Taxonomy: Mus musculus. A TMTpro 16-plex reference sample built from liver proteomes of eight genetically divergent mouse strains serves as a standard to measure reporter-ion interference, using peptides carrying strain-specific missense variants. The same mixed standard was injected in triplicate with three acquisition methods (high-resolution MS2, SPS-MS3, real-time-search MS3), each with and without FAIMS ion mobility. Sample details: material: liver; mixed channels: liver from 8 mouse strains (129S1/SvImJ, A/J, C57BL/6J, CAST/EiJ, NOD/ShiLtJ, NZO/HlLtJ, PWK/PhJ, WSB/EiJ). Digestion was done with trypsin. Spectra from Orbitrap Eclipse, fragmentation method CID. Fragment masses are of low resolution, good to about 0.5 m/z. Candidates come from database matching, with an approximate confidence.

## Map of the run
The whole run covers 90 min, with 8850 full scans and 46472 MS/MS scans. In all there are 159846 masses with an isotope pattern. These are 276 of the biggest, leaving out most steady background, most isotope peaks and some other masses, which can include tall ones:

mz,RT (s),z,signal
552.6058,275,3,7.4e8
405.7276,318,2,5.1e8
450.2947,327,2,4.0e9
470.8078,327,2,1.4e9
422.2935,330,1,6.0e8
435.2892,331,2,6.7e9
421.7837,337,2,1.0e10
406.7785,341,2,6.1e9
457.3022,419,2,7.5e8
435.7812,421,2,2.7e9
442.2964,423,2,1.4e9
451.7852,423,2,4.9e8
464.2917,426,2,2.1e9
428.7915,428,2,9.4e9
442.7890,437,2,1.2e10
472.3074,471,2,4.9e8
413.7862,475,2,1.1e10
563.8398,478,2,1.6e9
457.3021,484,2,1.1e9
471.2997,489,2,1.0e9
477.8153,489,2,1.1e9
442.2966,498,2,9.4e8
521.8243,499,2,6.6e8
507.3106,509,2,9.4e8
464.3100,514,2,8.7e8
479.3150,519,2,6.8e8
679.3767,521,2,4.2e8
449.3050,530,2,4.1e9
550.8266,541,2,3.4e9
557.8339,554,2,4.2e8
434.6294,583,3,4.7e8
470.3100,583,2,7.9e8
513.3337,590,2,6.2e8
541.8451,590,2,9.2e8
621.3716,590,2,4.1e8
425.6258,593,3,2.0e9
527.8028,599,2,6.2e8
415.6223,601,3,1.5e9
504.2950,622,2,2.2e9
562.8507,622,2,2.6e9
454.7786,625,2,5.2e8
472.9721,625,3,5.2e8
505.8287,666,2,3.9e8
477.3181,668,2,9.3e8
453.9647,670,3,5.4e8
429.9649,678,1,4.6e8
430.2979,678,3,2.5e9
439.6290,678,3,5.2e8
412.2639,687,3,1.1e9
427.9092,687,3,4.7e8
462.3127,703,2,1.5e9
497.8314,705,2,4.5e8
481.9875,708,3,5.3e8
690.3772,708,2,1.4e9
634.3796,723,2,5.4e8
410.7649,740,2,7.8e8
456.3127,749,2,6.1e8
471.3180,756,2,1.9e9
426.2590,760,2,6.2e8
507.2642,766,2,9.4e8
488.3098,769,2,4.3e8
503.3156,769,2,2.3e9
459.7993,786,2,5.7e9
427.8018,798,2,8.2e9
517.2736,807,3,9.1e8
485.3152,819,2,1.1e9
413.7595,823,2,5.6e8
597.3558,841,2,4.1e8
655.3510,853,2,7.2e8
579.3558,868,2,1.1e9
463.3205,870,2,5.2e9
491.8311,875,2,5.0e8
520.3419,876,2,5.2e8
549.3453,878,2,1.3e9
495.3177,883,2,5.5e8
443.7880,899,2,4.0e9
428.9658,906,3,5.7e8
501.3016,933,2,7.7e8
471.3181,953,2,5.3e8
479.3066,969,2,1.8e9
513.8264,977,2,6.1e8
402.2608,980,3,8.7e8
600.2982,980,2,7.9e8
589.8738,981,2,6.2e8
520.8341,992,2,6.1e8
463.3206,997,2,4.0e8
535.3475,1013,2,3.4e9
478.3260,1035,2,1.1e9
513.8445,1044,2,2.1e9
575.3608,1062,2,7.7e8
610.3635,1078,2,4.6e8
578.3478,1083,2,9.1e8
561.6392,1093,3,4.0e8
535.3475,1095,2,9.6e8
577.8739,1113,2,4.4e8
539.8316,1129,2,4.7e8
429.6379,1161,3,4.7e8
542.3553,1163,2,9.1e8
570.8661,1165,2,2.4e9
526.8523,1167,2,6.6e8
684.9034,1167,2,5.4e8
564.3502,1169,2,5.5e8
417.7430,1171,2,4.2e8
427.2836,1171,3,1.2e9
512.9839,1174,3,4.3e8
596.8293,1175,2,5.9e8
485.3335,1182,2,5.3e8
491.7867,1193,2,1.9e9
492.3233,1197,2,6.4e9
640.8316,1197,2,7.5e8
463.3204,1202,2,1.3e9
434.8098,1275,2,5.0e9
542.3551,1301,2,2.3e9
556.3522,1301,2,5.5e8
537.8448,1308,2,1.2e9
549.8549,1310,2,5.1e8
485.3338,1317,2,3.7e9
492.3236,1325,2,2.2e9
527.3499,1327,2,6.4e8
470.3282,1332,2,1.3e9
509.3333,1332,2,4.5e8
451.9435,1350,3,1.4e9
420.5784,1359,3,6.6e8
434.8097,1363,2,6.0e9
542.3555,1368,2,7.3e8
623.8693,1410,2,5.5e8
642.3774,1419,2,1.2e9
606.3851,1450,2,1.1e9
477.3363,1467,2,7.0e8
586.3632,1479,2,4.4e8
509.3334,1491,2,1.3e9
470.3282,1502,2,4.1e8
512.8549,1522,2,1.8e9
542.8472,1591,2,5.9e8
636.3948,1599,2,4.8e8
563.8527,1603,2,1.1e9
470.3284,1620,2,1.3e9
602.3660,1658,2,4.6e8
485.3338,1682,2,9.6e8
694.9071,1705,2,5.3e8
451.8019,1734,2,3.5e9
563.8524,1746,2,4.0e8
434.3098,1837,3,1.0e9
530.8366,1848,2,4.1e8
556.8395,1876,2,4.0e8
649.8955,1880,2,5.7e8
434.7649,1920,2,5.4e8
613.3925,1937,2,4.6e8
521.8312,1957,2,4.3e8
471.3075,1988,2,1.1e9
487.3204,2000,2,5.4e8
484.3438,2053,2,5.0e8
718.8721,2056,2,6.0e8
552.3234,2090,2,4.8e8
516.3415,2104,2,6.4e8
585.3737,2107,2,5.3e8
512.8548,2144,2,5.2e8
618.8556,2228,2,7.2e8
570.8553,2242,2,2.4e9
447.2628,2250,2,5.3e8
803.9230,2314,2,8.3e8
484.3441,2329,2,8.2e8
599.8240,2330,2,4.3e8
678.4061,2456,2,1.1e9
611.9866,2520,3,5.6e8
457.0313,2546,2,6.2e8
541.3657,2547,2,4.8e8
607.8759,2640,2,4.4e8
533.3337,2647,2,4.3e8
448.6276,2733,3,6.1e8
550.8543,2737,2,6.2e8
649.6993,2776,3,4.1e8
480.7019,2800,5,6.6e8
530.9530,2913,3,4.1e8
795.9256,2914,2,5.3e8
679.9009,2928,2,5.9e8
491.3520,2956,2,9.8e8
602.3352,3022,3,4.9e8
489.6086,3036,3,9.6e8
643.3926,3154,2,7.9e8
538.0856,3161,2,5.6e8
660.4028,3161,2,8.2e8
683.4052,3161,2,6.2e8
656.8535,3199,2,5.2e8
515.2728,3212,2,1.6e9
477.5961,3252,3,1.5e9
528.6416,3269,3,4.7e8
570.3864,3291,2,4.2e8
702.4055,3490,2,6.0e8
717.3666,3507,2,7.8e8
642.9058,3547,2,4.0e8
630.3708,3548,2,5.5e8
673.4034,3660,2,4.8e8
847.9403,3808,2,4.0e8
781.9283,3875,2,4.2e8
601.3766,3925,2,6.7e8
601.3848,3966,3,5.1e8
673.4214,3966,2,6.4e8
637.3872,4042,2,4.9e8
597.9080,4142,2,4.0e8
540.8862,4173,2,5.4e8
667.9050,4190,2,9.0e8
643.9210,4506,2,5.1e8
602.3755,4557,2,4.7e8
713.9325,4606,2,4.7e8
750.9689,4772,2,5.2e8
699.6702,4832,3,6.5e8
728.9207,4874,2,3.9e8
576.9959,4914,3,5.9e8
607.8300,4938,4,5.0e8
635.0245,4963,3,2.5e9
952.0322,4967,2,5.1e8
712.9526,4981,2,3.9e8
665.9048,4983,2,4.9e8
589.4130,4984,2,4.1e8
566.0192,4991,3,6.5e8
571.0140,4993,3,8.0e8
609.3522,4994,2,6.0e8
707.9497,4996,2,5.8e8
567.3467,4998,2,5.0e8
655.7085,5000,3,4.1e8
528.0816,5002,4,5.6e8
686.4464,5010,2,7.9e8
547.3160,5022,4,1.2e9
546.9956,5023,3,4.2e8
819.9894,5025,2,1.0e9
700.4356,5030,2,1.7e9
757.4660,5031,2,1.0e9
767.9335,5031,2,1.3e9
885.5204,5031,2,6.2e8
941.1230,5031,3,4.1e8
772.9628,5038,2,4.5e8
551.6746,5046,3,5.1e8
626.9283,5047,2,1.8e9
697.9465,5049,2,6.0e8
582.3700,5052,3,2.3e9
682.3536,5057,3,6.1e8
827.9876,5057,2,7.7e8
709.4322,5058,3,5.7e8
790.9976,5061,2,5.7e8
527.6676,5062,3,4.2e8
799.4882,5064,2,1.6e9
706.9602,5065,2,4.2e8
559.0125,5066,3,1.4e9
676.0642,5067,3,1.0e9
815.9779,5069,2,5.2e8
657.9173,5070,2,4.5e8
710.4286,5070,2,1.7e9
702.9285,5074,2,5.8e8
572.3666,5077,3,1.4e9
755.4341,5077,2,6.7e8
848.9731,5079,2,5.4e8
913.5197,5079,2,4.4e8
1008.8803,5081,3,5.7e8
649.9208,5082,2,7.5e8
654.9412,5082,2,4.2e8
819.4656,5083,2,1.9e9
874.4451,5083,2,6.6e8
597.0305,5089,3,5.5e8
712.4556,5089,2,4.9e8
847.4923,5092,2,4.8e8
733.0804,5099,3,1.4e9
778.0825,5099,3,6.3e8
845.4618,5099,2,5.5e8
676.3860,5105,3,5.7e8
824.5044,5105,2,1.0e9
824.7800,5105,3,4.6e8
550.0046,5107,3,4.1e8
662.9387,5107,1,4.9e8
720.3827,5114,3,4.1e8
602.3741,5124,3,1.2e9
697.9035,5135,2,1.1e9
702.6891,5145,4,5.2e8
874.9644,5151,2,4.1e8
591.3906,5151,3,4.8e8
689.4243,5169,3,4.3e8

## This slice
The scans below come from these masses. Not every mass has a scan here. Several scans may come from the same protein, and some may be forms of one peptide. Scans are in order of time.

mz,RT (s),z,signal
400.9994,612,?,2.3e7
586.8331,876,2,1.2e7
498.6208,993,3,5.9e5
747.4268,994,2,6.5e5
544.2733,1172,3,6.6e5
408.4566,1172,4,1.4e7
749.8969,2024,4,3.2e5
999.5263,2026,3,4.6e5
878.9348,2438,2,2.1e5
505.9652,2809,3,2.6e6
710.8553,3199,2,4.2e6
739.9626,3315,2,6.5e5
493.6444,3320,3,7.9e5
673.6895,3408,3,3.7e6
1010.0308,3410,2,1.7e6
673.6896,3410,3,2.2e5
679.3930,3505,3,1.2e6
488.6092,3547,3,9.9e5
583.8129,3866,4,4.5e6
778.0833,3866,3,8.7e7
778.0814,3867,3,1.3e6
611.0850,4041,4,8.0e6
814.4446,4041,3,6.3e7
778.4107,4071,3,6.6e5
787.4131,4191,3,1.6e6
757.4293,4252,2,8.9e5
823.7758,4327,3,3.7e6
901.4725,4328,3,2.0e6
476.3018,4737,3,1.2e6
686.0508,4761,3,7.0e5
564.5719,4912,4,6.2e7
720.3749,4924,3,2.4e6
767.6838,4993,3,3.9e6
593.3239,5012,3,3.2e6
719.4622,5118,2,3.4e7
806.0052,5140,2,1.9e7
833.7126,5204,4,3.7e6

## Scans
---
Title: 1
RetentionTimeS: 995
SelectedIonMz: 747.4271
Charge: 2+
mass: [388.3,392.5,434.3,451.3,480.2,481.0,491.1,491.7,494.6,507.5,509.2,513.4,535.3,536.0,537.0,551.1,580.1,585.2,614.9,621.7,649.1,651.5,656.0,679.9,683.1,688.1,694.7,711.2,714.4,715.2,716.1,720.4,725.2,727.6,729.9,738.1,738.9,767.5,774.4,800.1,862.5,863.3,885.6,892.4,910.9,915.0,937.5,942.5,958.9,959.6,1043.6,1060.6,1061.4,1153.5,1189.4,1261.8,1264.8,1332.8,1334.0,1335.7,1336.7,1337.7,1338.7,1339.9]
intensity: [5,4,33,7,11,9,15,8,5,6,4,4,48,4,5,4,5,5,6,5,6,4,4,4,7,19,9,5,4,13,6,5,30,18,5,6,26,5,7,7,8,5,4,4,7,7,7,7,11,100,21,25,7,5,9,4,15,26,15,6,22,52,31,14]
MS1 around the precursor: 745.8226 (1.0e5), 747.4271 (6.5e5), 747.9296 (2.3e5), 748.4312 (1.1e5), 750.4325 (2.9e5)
Peaks accounted for: 451.3 [y1] | 862.5 [y5] | 959.6 [y6] | 480.2 [y6^2] | 1060.6 [y7] | 434.3 [b1] | 535.3 [b2] | 1043.6 [b7] | 942.5 [y6-17] | 507.5 [a2] | 863.3 [y5 M+1]
Sequences that fit:
1. (+304.21)-ETPPANEK(+304.21) (0.98)

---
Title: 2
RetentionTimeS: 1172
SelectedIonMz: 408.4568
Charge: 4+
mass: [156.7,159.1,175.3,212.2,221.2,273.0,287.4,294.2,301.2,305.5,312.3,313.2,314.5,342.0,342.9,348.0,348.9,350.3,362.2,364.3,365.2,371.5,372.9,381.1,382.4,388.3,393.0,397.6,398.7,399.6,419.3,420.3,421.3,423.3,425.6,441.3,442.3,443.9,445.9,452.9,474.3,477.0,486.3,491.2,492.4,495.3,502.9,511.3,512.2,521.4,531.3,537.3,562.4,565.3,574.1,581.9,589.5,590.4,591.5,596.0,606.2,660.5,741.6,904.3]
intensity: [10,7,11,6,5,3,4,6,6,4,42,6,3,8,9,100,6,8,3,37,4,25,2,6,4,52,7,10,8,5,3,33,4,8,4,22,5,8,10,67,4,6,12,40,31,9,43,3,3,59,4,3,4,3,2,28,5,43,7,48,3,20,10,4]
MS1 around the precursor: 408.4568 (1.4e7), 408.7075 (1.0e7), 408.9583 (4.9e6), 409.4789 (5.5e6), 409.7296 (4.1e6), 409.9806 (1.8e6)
Peaks accounted for: 175.3 [y1] | 312.3 [y2] | 156.7 [y2^2] | 441.3 [y3] | 221.2 [y3^2] | 342.9 [y5^2] | 741.6 [y6] | 371.5 [y6^2] | 452.9 [y7^2] | 521.4 [y8^2] | 348.0 [y8^3] | 420.3 [b1] | 590.4 [b3] | 364.3 [b4^2] | 445.9 [b5^2] | 502.9 [b7^2] | 596.0 [b8^2] | 660.5 [b9^2] | 486.3 [b10^3] | 294.2 [y2-18] | 423.3 [y3-18] | 159.1 [imm(W)] | 421.3 [b1 M+1] | 442.3 [y3 M+1] | 591.5 [b3 M+1]
Sequences that fit:
1. (+304.21)-DAVHYGGWEHR (0.99)

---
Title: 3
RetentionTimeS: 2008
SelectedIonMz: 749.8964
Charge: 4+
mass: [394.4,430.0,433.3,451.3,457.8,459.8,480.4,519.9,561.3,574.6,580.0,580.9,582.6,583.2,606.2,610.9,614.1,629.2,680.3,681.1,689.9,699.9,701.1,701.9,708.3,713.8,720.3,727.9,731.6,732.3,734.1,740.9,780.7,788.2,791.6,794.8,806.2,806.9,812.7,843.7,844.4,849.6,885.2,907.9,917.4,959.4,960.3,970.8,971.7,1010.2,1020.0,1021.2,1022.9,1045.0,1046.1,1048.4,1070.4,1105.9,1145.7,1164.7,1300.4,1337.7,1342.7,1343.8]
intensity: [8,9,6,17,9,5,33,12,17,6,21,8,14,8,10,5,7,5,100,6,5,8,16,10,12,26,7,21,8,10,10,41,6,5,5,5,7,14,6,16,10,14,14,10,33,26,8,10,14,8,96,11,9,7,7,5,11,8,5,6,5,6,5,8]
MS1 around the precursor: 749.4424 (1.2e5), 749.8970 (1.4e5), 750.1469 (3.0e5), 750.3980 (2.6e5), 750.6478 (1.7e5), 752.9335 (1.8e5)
Peaks accounted for: 451.3 [y1] | 580.0 [y2] | 708.3 [y3] | 1164.7 [y7] | 582.6 [y7^2] | 885.2 [y10^2] | 970.8 [y12^2] | 1020.0 [y13^2] | 680.3 [y13^3] | 1070.4 [y14^2] | 713.8 [y14^3] | 1105.9 [y15^2] | 561.3 [b3] | 959.4 [b7] | 480.4 [b7^2] | 701.1 [b12^2] | 917.4 [b13^2] | 907.9 [b13-18^2] | 580.9 [y2 M+1] | 960.3 [b7 M+1]
Sequences that fit:
1. (+304.21)-GAQPEATPGDGDK(+304.21)PEETQEK(+304.21) (0.99)

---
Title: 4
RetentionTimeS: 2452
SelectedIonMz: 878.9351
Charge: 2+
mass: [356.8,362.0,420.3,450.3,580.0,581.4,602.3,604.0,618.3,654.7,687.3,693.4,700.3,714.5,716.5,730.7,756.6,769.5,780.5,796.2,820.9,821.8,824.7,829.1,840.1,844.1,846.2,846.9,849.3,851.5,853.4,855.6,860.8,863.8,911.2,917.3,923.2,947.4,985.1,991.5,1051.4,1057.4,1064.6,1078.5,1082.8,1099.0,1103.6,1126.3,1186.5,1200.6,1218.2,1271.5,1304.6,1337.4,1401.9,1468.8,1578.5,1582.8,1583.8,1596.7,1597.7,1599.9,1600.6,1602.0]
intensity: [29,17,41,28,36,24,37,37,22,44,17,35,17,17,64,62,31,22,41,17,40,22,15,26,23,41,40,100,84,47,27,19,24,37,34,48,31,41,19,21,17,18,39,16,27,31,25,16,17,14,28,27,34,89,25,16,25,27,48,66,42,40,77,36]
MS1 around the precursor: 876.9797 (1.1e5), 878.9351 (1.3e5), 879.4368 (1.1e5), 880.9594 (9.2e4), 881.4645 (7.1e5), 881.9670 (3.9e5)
Peaks accounted for: 846.2 [y8] | 917.3 [y9] | 1064.6 [y10] | 1337.4 [y12] | 420.3 [b1] | 580.0 [b2] | 693.4 [b3] | 840.1 [b4] | 911.2 [b5] | 1126.3 [b7] | 1582.8 [b12] | 450.3 [y9-18^2]
Sequences that fit:
1. (+304.21)-DC(+57.02)LFASQSGSQPR (0.98)

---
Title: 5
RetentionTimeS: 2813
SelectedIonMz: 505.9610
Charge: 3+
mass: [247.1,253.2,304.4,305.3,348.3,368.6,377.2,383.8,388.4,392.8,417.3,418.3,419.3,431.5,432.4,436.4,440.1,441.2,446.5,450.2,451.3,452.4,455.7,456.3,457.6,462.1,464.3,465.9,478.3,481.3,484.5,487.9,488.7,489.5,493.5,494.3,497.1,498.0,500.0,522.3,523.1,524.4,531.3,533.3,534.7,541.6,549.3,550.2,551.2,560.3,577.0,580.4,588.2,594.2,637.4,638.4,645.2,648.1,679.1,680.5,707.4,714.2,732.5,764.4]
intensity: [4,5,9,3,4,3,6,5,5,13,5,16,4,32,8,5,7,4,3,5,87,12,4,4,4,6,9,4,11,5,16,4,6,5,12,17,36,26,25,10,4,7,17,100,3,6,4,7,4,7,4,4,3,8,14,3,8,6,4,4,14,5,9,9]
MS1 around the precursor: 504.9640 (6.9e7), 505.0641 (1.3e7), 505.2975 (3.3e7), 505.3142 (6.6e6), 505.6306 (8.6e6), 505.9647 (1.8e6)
Peaks accounted for: 451.3 [y1] | 522.3 [y2] | 637.4 [y3] | 392.8 [y4^2] | 493.5 [y7^2] | 418.3 [b1] | 531.3 [b2] | 732.5 [b5] | 533.3 [b8^2] | 431.5 [b6-18^2] | 500.0 [precursor-18^3] | 419.3 [b1 M+1] | 452.4 [y1 M+1] | 523.1 [y2 M+1] | 638.4 [y3 M+1]
Sequences that fit:
1. (+304.21)-IIGGSM(+15.99)DAK(+304.21) (0.99)

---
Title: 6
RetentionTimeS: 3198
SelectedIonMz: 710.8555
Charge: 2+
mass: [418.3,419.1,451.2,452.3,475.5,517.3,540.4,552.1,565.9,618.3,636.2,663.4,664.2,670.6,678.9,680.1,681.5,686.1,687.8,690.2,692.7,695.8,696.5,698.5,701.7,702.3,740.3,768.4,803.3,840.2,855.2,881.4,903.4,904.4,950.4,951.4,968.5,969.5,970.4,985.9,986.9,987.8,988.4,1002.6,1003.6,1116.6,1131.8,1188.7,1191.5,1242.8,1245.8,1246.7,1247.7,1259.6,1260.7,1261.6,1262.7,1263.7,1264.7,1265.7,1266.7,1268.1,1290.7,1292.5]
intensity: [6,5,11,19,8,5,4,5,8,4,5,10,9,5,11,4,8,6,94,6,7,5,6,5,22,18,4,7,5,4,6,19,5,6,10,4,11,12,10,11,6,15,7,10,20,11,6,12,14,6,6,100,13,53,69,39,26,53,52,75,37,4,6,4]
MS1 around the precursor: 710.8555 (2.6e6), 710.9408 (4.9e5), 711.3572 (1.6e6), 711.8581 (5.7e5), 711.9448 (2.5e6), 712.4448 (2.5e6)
Peaks accounted for: 540.4 [y4] | 740.3 [y6] | 969.5 [y8] | 452.3 [b1] | 681.5 [b3] | 768.4 [b4] | 881.4 [b5] | 968.5 [b6] | 1131.8 [b7] | 1246.7 [b8] | 663.4 [b3-18] | 950.4 [b6-18] | 701.7 [precursor-18^2] | 1247.7 [b8 M+1]
Sequences that fit:
1. (+304.21)-FNS(+27.99)SISYDR (0.90)

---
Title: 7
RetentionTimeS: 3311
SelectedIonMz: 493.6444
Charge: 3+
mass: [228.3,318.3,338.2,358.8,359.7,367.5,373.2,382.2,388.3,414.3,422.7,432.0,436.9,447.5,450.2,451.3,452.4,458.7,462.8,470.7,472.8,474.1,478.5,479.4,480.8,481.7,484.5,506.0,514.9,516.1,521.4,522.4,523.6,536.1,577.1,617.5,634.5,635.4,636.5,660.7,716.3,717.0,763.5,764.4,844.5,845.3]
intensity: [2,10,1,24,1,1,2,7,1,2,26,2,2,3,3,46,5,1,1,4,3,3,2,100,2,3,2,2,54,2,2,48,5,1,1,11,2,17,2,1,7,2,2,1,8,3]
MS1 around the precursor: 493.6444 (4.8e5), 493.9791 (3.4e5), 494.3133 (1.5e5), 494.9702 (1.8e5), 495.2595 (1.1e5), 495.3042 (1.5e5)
Peaks accounted for: 451.3 [y1] | 522.4 [y2] | 635.4 [y3] | 318.3 [y3^2] | 763.5 [y4] | 382.2 [y4^2] | 432.0 [y5^2] | 716.3 [b4] | 358.8 [b4^2] | 844.5 [b5] | 422.7 [b5^2] | 479.4 [b6^2] | 514.9 [b7^2] | 617.5 [b3 or y3-18] | 452.4 [y1 M+1] | 636.5 [y3 M+1] | 764.4 [y4 M+1] | 845.3 [b5 M+1]
Sequences that fit:
1. (+304.21)-PTNVQLAK(+304.21) (0.99)

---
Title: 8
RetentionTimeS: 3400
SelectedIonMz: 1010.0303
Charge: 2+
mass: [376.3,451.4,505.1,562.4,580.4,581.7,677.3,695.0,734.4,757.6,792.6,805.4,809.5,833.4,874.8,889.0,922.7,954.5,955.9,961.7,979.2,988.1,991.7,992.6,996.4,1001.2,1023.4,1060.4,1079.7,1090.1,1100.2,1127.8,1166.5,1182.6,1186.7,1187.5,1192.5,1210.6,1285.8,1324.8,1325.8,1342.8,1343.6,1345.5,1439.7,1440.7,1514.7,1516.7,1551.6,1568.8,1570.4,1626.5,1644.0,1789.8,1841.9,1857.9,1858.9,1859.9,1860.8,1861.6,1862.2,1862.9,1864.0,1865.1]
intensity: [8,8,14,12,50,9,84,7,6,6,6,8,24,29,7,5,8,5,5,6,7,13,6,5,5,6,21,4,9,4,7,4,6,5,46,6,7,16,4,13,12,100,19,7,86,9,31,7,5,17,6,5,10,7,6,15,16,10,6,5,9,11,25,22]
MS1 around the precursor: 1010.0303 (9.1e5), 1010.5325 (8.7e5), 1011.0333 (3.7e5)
Peaks accounted for: 451.4 [y1] | 580.4 [y2] | 809.5 [y4] | 922.7 [y5] | 1023.4 [y6] | 1186.7 [y7] | 1285.8 [y8] | 1342.8 [y9] | 1514.7 [y11] | 1644.0 [y12] | 376.3 [b1] | 505.1 [b2] | 562.4 [b3] | 677.3 [b4] | 734.4 [b5] | 833.4 [b6] | 996.4 [b7] | 1210.6 [b9] | 1439.7 [b11] | 1568.8 [b12] | 1079.7 [b8-18] | 1192.5 [b9-18] | 1551.6 [b12-17] | 805.4 [a6] | 1182.6 [a9] | 1324.8 [b10 or y9-18] | 1001.2 [precursor-18^2] | 1440.7 [b11 M+1]
Sequences that fit:
1. (+304.21)-AEGDGVYTLNDEK(+304.21) (0.99)

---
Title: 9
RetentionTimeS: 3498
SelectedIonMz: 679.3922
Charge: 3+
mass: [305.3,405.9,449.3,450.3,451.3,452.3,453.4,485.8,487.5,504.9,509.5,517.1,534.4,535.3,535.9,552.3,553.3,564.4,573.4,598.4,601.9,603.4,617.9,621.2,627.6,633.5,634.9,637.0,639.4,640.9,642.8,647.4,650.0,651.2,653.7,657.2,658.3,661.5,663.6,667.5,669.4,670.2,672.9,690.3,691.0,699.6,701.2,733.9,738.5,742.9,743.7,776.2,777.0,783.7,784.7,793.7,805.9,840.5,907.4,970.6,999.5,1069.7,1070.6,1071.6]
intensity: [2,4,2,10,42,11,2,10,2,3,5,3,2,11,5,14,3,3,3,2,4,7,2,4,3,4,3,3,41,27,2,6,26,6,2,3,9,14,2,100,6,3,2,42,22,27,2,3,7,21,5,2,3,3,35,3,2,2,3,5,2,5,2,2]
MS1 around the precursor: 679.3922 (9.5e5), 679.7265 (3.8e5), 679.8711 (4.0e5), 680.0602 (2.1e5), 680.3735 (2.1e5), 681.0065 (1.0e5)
Peaks accounted for: 451.3 [y1] | 552.3 [y2] | 639.4 [y3] | 738.5 [y4] | 573.4 [b3] | 450.3 [b7^2] | 970.6 [b8] | 485.8 [b8^2] | 1069.7 [b9] | 650.0 [b11^2] | 699.6 [b12^2] | 742.9 [b13^2] | 690.3 [b12-18^2] | 784.7 [b14-18^2] | 535.3 [b9^2 or y2-17] | 452.3 [y1 M+1] | 553.3 [y2 M+1] | 1070.6 [b9 M+1]
Sequences that fit:
1. (+304.21)-PGNPSAAAVQTVSTK(+304.21) (0.99)

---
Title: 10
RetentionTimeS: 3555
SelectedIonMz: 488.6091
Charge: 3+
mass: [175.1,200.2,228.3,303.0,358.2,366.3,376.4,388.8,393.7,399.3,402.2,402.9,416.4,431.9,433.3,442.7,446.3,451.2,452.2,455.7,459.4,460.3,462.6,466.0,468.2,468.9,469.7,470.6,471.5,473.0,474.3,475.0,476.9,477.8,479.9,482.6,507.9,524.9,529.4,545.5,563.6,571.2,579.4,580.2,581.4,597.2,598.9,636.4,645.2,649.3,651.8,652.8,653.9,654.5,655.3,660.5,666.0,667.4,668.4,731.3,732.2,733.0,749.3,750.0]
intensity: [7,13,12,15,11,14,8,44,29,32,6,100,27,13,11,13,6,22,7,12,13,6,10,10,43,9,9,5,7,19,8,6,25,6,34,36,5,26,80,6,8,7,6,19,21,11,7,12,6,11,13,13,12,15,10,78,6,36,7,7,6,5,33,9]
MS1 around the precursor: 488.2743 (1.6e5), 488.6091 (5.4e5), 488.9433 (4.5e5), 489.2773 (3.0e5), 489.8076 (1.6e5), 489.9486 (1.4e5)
Peaks accounted for: 175.1 [y1] | 303.0 [y2] | 416.4 [y3] | 529.4 [y4] | 660.5 [y5] | 399.3 [y6^2] | 442.7 [y7^2] | 376.4 [b1] | 433.3 [b2] | 580.2 [b3] | 667.4 [b4] | 402.9 [b5^2] | 468.2 [b6^2] | 524.9 [b7^2] | 581.4 [b8^2] | 649.3 [b4-18] | 459.4 [b6-18^2] | 482.6 [precursor-18^3] | 668.4 [b4 M+1]
Sequences that fit:
1. (+304.21)-AGFSHMLIQR (0.99)

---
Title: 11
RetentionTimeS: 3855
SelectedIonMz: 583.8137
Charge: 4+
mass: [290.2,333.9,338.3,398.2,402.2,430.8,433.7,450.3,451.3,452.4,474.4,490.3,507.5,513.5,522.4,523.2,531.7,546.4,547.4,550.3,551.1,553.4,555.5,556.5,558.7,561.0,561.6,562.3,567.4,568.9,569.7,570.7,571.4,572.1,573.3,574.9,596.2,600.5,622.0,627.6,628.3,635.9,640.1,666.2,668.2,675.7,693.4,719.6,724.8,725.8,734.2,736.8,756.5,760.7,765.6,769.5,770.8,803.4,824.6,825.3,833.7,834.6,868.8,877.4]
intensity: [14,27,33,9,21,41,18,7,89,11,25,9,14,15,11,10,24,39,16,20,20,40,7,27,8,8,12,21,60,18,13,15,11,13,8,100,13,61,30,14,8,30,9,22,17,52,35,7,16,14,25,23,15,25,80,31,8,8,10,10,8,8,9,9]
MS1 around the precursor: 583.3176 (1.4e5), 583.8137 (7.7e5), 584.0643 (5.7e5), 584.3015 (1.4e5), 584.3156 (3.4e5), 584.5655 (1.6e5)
Peaks accounted for: 451.3 [y1] | 600.5 [y8^2] | 635.9 [y9^2] | 693.4 [y10^2] | 736.8 [y11^2] | 765.6 [y12^2] | 546.4 [b3] | 675.7 [b4] | 803.4 [b5] | 567.4 [b9^2] | 596.2 [b10^2] | 734.2 [b12^2] | 769.5 [b13^2] | 833.7 [b14^2] | 877.4 [b15^2] | 452.4 [y1 M+1] | 547.4 [b3 M+1]
Sequences that fit:
1. (+304.21)-AGLEQGSDAGYLAESQK(+304.21) (0.99)

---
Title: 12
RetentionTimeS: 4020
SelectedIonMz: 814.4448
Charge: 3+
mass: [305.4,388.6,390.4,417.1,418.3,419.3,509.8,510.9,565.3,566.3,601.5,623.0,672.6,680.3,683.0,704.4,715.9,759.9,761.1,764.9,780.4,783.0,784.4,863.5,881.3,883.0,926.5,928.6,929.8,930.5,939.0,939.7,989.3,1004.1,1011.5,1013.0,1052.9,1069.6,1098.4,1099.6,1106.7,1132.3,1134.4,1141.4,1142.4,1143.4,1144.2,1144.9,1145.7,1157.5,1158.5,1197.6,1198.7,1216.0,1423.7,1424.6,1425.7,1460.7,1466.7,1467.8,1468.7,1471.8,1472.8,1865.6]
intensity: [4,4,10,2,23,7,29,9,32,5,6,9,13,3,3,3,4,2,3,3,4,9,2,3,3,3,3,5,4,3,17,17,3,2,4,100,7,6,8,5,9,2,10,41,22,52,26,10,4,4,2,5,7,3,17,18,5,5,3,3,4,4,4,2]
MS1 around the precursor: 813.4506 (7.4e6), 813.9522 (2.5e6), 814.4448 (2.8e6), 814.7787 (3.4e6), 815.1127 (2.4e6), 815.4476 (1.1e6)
Peaks accounted for: 565.3 [y4] | 680.3 [y5] | 1011.5 [y8] | 1098.4 [y9] | 1197.6 [y10] | 1423.7 [y12] | 928.6 [y13^2] | 1013.0 [y15^2] | 418.3 [b1] | 509.8 [b4^2] | 623.0 [b6^2] | 672.6 [b7^2] | 715.9 [b8^2] | 939.0 [b12^2] | 1052.9 [b14^2] | 1134.4 [b15^2] | 390.4 [a1] | 419.3 [b1 M+1] | 566.3 [y4 M+1] | 1099.6 [y9 M+1] | 1424.6 [y12 M+1]
Sequences that fit:
1. (+304.21)-LPAK(+304.21)PEVSSDEDVQYR (0.99)

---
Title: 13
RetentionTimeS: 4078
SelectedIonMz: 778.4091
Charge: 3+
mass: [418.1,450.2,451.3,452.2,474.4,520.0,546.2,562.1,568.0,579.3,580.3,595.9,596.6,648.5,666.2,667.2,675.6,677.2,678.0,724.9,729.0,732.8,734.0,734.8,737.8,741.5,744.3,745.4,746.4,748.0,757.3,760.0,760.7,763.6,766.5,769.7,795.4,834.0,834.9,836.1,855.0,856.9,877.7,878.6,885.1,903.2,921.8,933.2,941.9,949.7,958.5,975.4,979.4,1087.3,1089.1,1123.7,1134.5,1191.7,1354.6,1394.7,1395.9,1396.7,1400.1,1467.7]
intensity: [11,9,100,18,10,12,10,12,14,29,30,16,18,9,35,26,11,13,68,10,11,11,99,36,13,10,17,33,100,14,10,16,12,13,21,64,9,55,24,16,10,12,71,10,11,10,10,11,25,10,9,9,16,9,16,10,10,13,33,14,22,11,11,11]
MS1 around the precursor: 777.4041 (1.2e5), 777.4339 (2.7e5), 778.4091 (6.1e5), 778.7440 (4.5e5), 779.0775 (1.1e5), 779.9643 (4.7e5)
Against scan 11, this peptide measures about 0.98 Da heavier. Recurring here: scan 11's b3, b12^2, b13^2, b14^2, b15^2 and y1.
Peaks accounted for: 451.3 [y1] | 579.3 [y2] | 666.2 [y3] | 795.4 [y4] | 546.2 [b3] | 1134.5 [b9] | 568.0 [b9^2] | 1354.6 [b11] | 678.0 [b11^2] | 1467.7 [b12] | 734.0 [b12^2] | 769.7 [b13^2] | 834.0 [b14^2] | 877.7 [b15^2] | 941.9 [b16^2 or y15-18^2] | 979.4 [y6 or y16^2] | 452.2 [y1 M+1]
Sequences that fit:
1. (+304.21)-AGLEQ(+0.98)GSDAGYLAESQK(+304.21) (0.85)

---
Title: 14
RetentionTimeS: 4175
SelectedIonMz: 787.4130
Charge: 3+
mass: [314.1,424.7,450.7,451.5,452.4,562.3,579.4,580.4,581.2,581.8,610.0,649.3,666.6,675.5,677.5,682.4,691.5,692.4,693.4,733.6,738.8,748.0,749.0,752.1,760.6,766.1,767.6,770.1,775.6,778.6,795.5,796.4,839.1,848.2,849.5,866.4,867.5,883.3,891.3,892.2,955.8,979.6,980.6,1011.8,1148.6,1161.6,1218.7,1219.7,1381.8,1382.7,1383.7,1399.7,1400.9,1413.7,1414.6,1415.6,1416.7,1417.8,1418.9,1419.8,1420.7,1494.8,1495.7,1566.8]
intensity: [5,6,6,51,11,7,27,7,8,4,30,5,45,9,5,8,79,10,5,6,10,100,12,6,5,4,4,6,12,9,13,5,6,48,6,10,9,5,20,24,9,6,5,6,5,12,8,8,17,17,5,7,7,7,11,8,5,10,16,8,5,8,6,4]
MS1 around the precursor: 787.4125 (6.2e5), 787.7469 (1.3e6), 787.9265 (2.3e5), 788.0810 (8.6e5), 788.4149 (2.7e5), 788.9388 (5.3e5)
Relative to scan 11, the neutral mass is about 27.99 Da heavier. The peaks in common include that scan's b4 and y1. Shifted by that mass, divided by the ion's charge: scan 11's b10^2 to 610.0, b12^2 to 748.0, b14^2 to 848.2, b15^2 to 891.3.
Peaks accounted for: 451.5 [y1] | 579.4 [y2] | 666.6 [y3] | 795.5 [y4] | 979.6 [y6] | 675.5 [b4] | 1161.6 [b9] | 1218.7 [b10] | 610.0 [b10^2] | 1381.8 [b11] | 691.5 [b11^2] | 1494.8 [b12] | 748.0 [b12^2] | 848.2 [b14^2] | 891.3 [b15^2] | 849.5 [y5-17] | 682.4 [b11-18^2] | 839.1 [b14-18^2] | 775.6 [a5] | 955.8 [b16^2 or y15-18^2] | 452.4 [y1 M+1] | 580.4 [y2 M+1] | 796.4 [y4 M+1] | 1219.7 [b10 M+1] | 1382.7 [b11 M+1] | 1495.7 [b12 M+1]
Sequences that fit:
1. (+304.21)-AGLEQGS(+27.99)DAGYLAESQK(+304.21) (0.85)

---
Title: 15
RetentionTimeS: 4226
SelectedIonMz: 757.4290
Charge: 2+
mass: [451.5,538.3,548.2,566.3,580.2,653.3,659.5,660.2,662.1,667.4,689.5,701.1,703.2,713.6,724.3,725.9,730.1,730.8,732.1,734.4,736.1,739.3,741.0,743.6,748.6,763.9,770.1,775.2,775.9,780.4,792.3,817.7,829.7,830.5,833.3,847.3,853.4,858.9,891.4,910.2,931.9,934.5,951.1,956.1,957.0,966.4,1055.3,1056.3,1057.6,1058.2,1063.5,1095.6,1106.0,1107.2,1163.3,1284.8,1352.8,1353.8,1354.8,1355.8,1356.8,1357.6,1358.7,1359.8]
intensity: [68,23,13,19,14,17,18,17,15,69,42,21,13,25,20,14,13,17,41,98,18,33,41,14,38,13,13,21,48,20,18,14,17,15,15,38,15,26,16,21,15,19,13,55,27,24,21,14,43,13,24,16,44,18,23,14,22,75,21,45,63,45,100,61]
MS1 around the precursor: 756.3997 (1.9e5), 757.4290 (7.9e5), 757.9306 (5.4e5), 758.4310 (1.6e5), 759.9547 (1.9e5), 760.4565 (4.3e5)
Peaks accounted for: 451.5 [y1] | 580.2 [y2] | 667.4 [y3] | 780.4 [y4] | 966.4 [y5] | 548.2 [b2] | 734.4 [b3] | 847.3 [b4] | 934.5 [b5] | 1063.5 [b6] | 748.6 [precursor-18^2]
Sequences that fit:
1. (+304.21)-S(+27.99)QWLSEK(+304.21) (0.85)

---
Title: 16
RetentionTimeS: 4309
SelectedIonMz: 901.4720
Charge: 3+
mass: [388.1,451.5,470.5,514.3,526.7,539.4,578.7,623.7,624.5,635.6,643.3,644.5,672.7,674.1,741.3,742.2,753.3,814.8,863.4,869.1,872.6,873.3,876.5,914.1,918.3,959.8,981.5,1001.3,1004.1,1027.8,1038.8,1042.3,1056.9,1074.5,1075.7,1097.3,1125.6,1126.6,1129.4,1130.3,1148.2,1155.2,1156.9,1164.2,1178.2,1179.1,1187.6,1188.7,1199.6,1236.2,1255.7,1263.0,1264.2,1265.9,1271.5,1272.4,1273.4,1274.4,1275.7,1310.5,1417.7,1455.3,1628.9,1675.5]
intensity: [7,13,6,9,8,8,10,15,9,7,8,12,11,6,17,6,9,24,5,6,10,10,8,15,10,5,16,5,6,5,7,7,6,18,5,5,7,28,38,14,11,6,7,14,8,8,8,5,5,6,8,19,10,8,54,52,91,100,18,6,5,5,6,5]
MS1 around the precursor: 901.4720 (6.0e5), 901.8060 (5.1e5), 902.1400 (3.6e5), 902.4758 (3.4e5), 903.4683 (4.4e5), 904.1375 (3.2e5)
Peaks accounted for: 451.5 [y1] | 1027.8 [y4] | 514.3 [y4^2] | 1156.9 [y5] | 1628.9 [y9] | 981.5 [y12^2] | 1164.2 [y15^2] | 539.4 [b2] | 741.3 [b4] | 1074.5 [b7] | 1187.6 [b8] | 1417.7 [b10] | 1126.6 [b15^2] | 1155.2 [y15-18^2] | 872.6 [y10^2 or b5] | 742.2 [b4 M+1] | 1188.7 [b8 M+1]
Sequences that fit:
1. (+304.21)-AYSDMSDLTEEESGK(+304.21)K(+304.21) (0.99)

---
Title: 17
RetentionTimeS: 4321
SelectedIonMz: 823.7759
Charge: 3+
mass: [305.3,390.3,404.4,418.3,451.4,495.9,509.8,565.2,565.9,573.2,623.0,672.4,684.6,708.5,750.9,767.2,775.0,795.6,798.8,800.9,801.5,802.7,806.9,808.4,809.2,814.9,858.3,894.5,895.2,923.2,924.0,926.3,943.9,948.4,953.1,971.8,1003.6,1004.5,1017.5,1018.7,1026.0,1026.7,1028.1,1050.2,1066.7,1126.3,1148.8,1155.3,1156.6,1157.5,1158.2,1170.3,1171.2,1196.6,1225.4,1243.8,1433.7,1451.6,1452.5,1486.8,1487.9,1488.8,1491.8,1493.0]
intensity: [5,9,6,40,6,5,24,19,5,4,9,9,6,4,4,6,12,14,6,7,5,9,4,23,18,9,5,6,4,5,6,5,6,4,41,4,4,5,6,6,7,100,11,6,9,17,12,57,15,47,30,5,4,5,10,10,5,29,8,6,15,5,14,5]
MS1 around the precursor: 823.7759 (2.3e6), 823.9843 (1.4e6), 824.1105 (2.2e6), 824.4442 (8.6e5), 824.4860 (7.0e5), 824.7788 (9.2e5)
Peaks accounted for: 565.2 [y4] | 1126.3 [y9] | 1225.4 [y10] | 1451.6 [y12] | 1026.7 [y15^2] | 418.3 [b1] | 509.8 [b4^2] | 623.0 [b6^2] | 672.4 [b7^2] | 953.1 [b12^2] | 1066.7 [b14^2] | 1017.5 [y15-18^2] | 943.9 [b12-18^2] | 390.3 [a1] | 1452.5 [y12 M+1]
Sequences that fit:
1. (+304.21)-LPAK(+304.21)PEVSS(+27.99)DEDVQYR (0.45)
2. (+304.21)-LPAK(+304.21)PEVS(+27.99)SDEDVQYR (0.45)

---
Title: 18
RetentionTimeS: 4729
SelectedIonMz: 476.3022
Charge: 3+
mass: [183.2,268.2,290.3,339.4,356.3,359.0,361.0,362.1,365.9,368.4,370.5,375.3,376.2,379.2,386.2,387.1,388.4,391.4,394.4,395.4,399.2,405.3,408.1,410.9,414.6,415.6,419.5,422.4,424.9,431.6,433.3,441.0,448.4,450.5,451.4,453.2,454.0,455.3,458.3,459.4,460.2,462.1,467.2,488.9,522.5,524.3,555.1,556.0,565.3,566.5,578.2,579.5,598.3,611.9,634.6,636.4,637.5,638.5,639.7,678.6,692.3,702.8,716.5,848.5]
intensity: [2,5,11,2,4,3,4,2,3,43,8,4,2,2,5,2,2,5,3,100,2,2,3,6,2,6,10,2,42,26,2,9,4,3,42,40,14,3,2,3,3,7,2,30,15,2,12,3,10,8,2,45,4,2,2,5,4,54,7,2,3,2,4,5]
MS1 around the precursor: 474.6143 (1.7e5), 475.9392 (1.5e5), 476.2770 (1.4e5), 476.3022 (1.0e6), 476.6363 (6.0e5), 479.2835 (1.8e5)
Peaks accounted for: 451.4 [y1] | 522.5 [y2] | 579.5 [y3] | 290.3 [y3^2] | 395.4 [y5^2] | 638.5 [b3] | 368.4 [b4^2] | 848.5 [b5] | 424.9 [b5^2] | 453.2 [b6^2] | 488.9 [b7^2] | 639.7 [b3 M+1]
Sequences that fit:
1. (+304.21)-YGIPIGAK(+304.21) (0.99)

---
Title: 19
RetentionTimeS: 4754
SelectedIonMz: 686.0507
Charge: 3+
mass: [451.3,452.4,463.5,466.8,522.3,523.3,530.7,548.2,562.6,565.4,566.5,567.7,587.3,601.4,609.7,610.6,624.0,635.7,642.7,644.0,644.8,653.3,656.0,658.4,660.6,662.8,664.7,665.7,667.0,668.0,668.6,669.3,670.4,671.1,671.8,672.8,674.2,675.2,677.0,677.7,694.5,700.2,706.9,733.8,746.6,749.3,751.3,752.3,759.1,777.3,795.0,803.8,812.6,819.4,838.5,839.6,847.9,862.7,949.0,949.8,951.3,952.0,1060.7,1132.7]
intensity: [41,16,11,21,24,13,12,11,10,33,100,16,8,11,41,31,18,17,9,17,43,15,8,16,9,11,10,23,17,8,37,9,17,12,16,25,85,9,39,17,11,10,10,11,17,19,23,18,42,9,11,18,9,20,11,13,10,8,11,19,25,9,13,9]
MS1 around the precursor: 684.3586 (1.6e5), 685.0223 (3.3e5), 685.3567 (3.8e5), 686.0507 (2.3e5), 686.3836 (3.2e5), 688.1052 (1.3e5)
Peaks accounted for: 451.3 [y1] | 565.4 [y2] | 694.5 [y3] | 751.3 [y4] | 838.5 [y5] | 463.5 [y6^2] | 819.4 [b4] | 1060.7 [b6] | 530.7 [b6^2] | 566.5 [b7^2] | 609.7 [b8^2] | 653.3 [b9^2] | 746.6 [b11^2] | 452.4 [y1 M+1]
Sequences that fit:
1. (+304.21)-C(+57.02)LLQIQASSGENK(+304.21) (0.99)

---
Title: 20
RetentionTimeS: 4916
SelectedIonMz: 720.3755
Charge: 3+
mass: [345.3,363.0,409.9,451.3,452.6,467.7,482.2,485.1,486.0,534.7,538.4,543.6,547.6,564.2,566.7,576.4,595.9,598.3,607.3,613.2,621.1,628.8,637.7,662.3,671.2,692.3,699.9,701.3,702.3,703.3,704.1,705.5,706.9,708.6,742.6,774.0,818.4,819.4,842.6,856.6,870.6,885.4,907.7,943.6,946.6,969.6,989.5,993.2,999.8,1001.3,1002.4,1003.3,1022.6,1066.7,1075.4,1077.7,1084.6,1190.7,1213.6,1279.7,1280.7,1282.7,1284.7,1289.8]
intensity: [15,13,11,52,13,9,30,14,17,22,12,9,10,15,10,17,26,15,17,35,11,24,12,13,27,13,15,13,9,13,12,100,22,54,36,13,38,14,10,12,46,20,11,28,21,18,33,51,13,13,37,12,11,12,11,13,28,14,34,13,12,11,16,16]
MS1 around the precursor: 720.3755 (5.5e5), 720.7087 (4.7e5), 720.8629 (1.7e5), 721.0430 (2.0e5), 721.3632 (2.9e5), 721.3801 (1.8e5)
Peaks accounted for: 345.3 [y3] | 482.2 [y4] | 613.2 [y5] | 742.6 [y6] | 870.6 [y7] | 969.6 [y8] | 1084.6 [y9] | 1213.6 [y10] | 607.3 [y10^2] | 576.4 [b3] | 705.5 [b4] | 818.4 [b5] | 946.6 [b6] | 1190.7 [b8] | 595.9 [b8^2] | 1289.8 [b9] | 774.0 [b11^2] | 943.6 [b14^2] | 993.2 [b15^2] | 819.4 [b5 M+1]
Sequences that fit:
1. (+304.21)-ASLELQEDVQEMHAVR (0.99)

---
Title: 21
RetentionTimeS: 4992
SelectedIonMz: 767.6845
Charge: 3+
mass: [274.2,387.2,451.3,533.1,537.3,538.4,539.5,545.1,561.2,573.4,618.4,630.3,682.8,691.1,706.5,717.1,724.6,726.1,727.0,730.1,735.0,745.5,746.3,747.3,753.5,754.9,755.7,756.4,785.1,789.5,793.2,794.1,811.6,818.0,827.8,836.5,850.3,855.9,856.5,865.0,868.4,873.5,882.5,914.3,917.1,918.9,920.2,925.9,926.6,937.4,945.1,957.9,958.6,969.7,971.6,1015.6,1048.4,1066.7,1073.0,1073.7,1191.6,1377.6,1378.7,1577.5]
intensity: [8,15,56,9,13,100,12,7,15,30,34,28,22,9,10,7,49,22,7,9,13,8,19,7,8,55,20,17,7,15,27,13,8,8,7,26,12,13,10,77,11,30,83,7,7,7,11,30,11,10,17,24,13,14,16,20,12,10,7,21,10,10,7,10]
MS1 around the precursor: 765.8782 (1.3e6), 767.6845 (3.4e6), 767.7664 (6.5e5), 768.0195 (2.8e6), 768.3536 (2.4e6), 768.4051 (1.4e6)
Peaks accounted for: 451.3 [y1] | 538.4 [y2] | 724.6 [y3] | 618.4 [y8^2] | 682.8 [y9^2] | 754.9 [y11^2] | 836.5 [y12^2] | 865.0 [y13^2] | 957.9 [y14^2] | 1015.6 [y15^2] | 387.2 [b4] | 573.4 [b5] | 630.3 [b6] | 793.2 [b7] | 850.3 [b8] | 937.4 [b9] | 1577.5 [b15] | 789.5 [b15^2] | 882.5 [b16^2] | 925.9 [b17^2] | 706.5 [y3-18] | 1048.4 [b10-18] | 873.5 [b16-18^2] | 917.1 [b17-18^2] | 539.5 [y2 M+1] | 794.1 [b7 M+1]
Sequences that fit:
1. (+42.01)-ASADWGYGSENGPDQWSK(+304.21) (0.99)

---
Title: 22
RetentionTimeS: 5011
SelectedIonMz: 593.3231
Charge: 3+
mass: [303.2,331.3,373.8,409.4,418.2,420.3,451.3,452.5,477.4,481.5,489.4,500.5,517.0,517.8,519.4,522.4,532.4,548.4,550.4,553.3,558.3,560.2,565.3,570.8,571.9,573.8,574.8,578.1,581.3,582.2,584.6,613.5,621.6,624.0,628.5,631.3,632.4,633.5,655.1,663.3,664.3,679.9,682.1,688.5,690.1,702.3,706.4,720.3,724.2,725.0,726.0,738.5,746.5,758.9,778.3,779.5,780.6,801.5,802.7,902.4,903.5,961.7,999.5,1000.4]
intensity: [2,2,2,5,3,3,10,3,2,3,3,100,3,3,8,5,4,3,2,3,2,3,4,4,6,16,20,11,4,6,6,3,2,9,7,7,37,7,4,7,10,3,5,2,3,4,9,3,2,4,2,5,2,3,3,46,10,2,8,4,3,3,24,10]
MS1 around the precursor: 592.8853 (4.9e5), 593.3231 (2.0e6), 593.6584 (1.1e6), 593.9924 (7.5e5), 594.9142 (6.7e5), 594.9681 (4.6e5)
Peaks accounted for: no ion series assigned
Sequences that fit: not identified

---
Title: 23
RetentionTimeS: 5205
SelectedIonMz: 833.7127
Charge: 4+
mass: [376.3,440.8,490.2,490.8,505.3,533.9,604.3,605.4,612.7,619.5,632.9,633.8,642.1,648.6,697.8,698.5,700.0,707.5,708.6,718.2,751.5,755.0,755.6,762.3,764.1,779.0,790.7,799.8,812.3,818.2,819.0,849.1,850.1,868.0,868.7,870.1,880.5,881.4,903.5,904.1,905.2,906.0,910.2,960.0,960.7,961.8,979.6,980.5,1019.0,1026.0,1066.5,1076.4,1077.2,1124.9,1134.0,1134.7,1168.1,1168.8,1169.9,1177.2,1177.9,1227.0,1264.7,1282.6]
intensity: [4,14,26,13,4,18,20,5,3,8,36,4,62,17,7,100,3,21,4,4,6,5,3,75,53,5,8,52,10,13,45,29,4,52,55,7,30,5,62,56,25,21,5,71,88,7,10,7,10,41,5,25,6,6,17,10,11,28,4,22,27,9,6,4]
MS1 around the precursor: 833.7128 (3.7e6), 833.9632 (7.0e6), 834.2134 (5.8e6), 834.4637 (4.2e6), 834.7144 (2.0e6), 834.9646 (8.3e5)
Peaks accounted for: 648.6 [y12^2] | 762.3 [y14^2] | 819.0 [y15^2] | 868.0 [y16^2] | 903.5 [y17^2] | 960.0 [y18^2] | 1026.0 [y19^2] | 1076.4 [y20^2] | 1177.2 [y22^2] | 1227.0 [y23^2] | 505.3 [b2] | 604.3 [b3] | 751.5 [b4] | 880.5 [b5] | 440.8 [b5^2] | 979.6 [b6] | 1282.6 [b9] | 707.5 [b10^2] | 849.1 [b13^2] | 1019.0 [b16^2] | 1264.7 [b9-18] | 533.9 [y9^2 or b7^2] | 1134.0 [y21^2 or b19^2] | 605.4 [b3 M+1] | 881.4 [b5 M+1] | 980.5 [b6 M+1]
Sequences that fit:
1. (+304.21)-EAVFEVSDTMIAVLQVATGVISTLQIHR (0.99)

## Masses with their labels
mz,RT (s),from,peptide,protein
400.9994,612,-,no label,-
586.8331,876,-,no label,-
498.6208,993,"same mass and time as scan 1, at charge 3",(+304.21)-ETPPANEK(+304.21),Alas1
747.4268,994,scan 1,(+304.21)-ETPPANEK(+304.21),Alas1
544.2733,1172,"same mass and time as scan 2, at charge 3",(+304.21)-DAVHYGGWEHR,Ganab
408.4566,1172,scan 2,(+304.21)-DAVHYGGWEHR,Ganab
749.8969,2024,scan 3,(+304.21)-GAQPEATPGDGDK(+304.21)PEETQEK(+304.21),Ganab
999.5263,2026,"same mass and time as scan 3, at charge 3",(+304.21)-GAQPEATPGDGDK(+304.21)PEETQEK(+304.21),Ganab
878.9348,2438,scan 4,(+304.21)-DC(+57.02)LFASQSGSQPR,Man2a1
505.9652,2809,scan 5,(+304.21)-IIGGSM(+15.99)DAK(+304.21),Hp
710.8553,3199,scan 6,(+304.21)-FNS(+27.99)SISYDR,Asl
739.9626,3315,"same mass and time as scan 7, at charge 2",(+304.21)-PTNVQLAK(+304.21),Vwa8
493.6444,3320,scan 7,(+304.21)-PTNVQLAK(+304.21),Vwa8
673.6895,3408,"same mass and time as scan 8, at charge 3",(+304.21)-AEGDGVYTLNDEK(+304.21),Hp
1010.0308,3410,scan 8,(+304.21)-AEGDGVYTLNDEK(+304.21),Hp
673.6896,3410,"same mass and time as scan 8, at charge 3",(+304.21)-AEGDGVYTLNDEK(+304.21),Hp
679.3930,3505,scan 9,(+304.21)-PGNPSAAAVQTVSTK(+304.21),Eprs1
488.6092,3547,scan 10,(+304.21)-AGFSHMLIQR,Man2a1
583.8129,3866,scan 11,(+304.21)-AGLEQGSDAGYLAESQK(+304.21),Hadha
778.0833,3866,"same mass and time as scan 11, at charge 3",(+304.21)-AGLEQGSDAGYLAESQK(+304.21),Hadha
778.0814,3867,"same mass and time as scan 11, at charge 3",(+304.21)-AGLEQGSDAGYLAESQK(+304.21),Hadha
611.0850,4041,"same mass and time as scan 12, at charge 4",(+304.21)-LPAK(+304.21)PEVSSDEDVQYR,Hadha
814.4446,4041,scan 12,(+304.21)-LPAK(+304.21)PEVSSDEDVQYR,Hadha
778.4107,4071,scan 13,(+304.21)-AGLEQ(+0.98)GSDAGYLAESQK(+304.21),Hadha
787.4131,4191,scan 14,(+304.21)-AGLEQGS(+27.99)DAGYLAESQK(+304.21),Hadha
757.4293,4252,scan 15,(+304.21)-S(+27.99)QWLSEK(+304.21),Gstm3 (or a close relative)
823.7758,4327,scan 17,(+304.21)-LPAK(+304.21)PEVSS(+27.99)DEDVQYR (site uncertain),Hadha
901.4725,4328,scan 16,(+304.21)-AYSDMSDLTEEESGK(+304.21)K(+304.21),Rmdn3
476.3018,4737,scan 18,(+304.21)-YGIPIGAK(+304.21),Vwa8
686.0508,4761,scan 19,(+304.21)-C(+57.02)LLQIQASSGENK(+304.21),Slc25a20
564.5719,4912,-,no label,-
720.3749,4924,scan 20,(+304.21)-ASLELQEDVQEMHAVR,Alas1
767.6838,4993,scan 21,(+42.01)-ASADWGYGSENGPDQWSK(+304.21),Ca1
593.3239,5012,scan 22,no label,-
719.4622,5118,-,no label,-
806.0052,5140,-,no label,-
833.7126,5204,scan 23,(+304.21)-EAVFEVSDTMIAVLQVATGVISTLQIHR,Asl

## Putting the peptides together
- Scans 1 and 20: 2 peptides of 5-aminolevulinate synthase, non-specific, mitochondrial (Alas1, Q8VC19). These scans cover residues 60-67 and 128-143 of its 642 residues.
- Scans 2 and 3: 2 peptides of Neutral alpha-glucosidase AB (Ganab, Q8BHN3). These scans cover residues 198-217 and 559-569 of its 944 residues.
- Scans 4 and 10: 2 peptides of Alpha-mannosidase 2 (Man2a1, P27046). These scans cover residues 114-126 and 303-312 of its 1150 residues.
- Scans 5 and 8: 2 peptides of Haptoglobin (Hp, Q61646). These scans cover residues 60-72 and 103-111 of its 347 residues.
- Scans 6 and 23: 2 peptides of Argininosuccinate lyase (Asl, Q91YI0). These scans cover residues 24-32 and 330-357 of its 464 residues.
- Scans 7 and 18: 2 peptides of von Willebrand factor A domain-containing protein 8 (Vwa8, Q8CC88). These scans cover residues 1022-1037 of its 1905 residues.
- Scans 11, 12, 13, 14 and 17: 2 peptides of Trifunctional enzyme subunit alpha, mitochondrial (Hadha, Q8BMS1). These scans cover residues 310-326 and 661-676 of its 763 residues.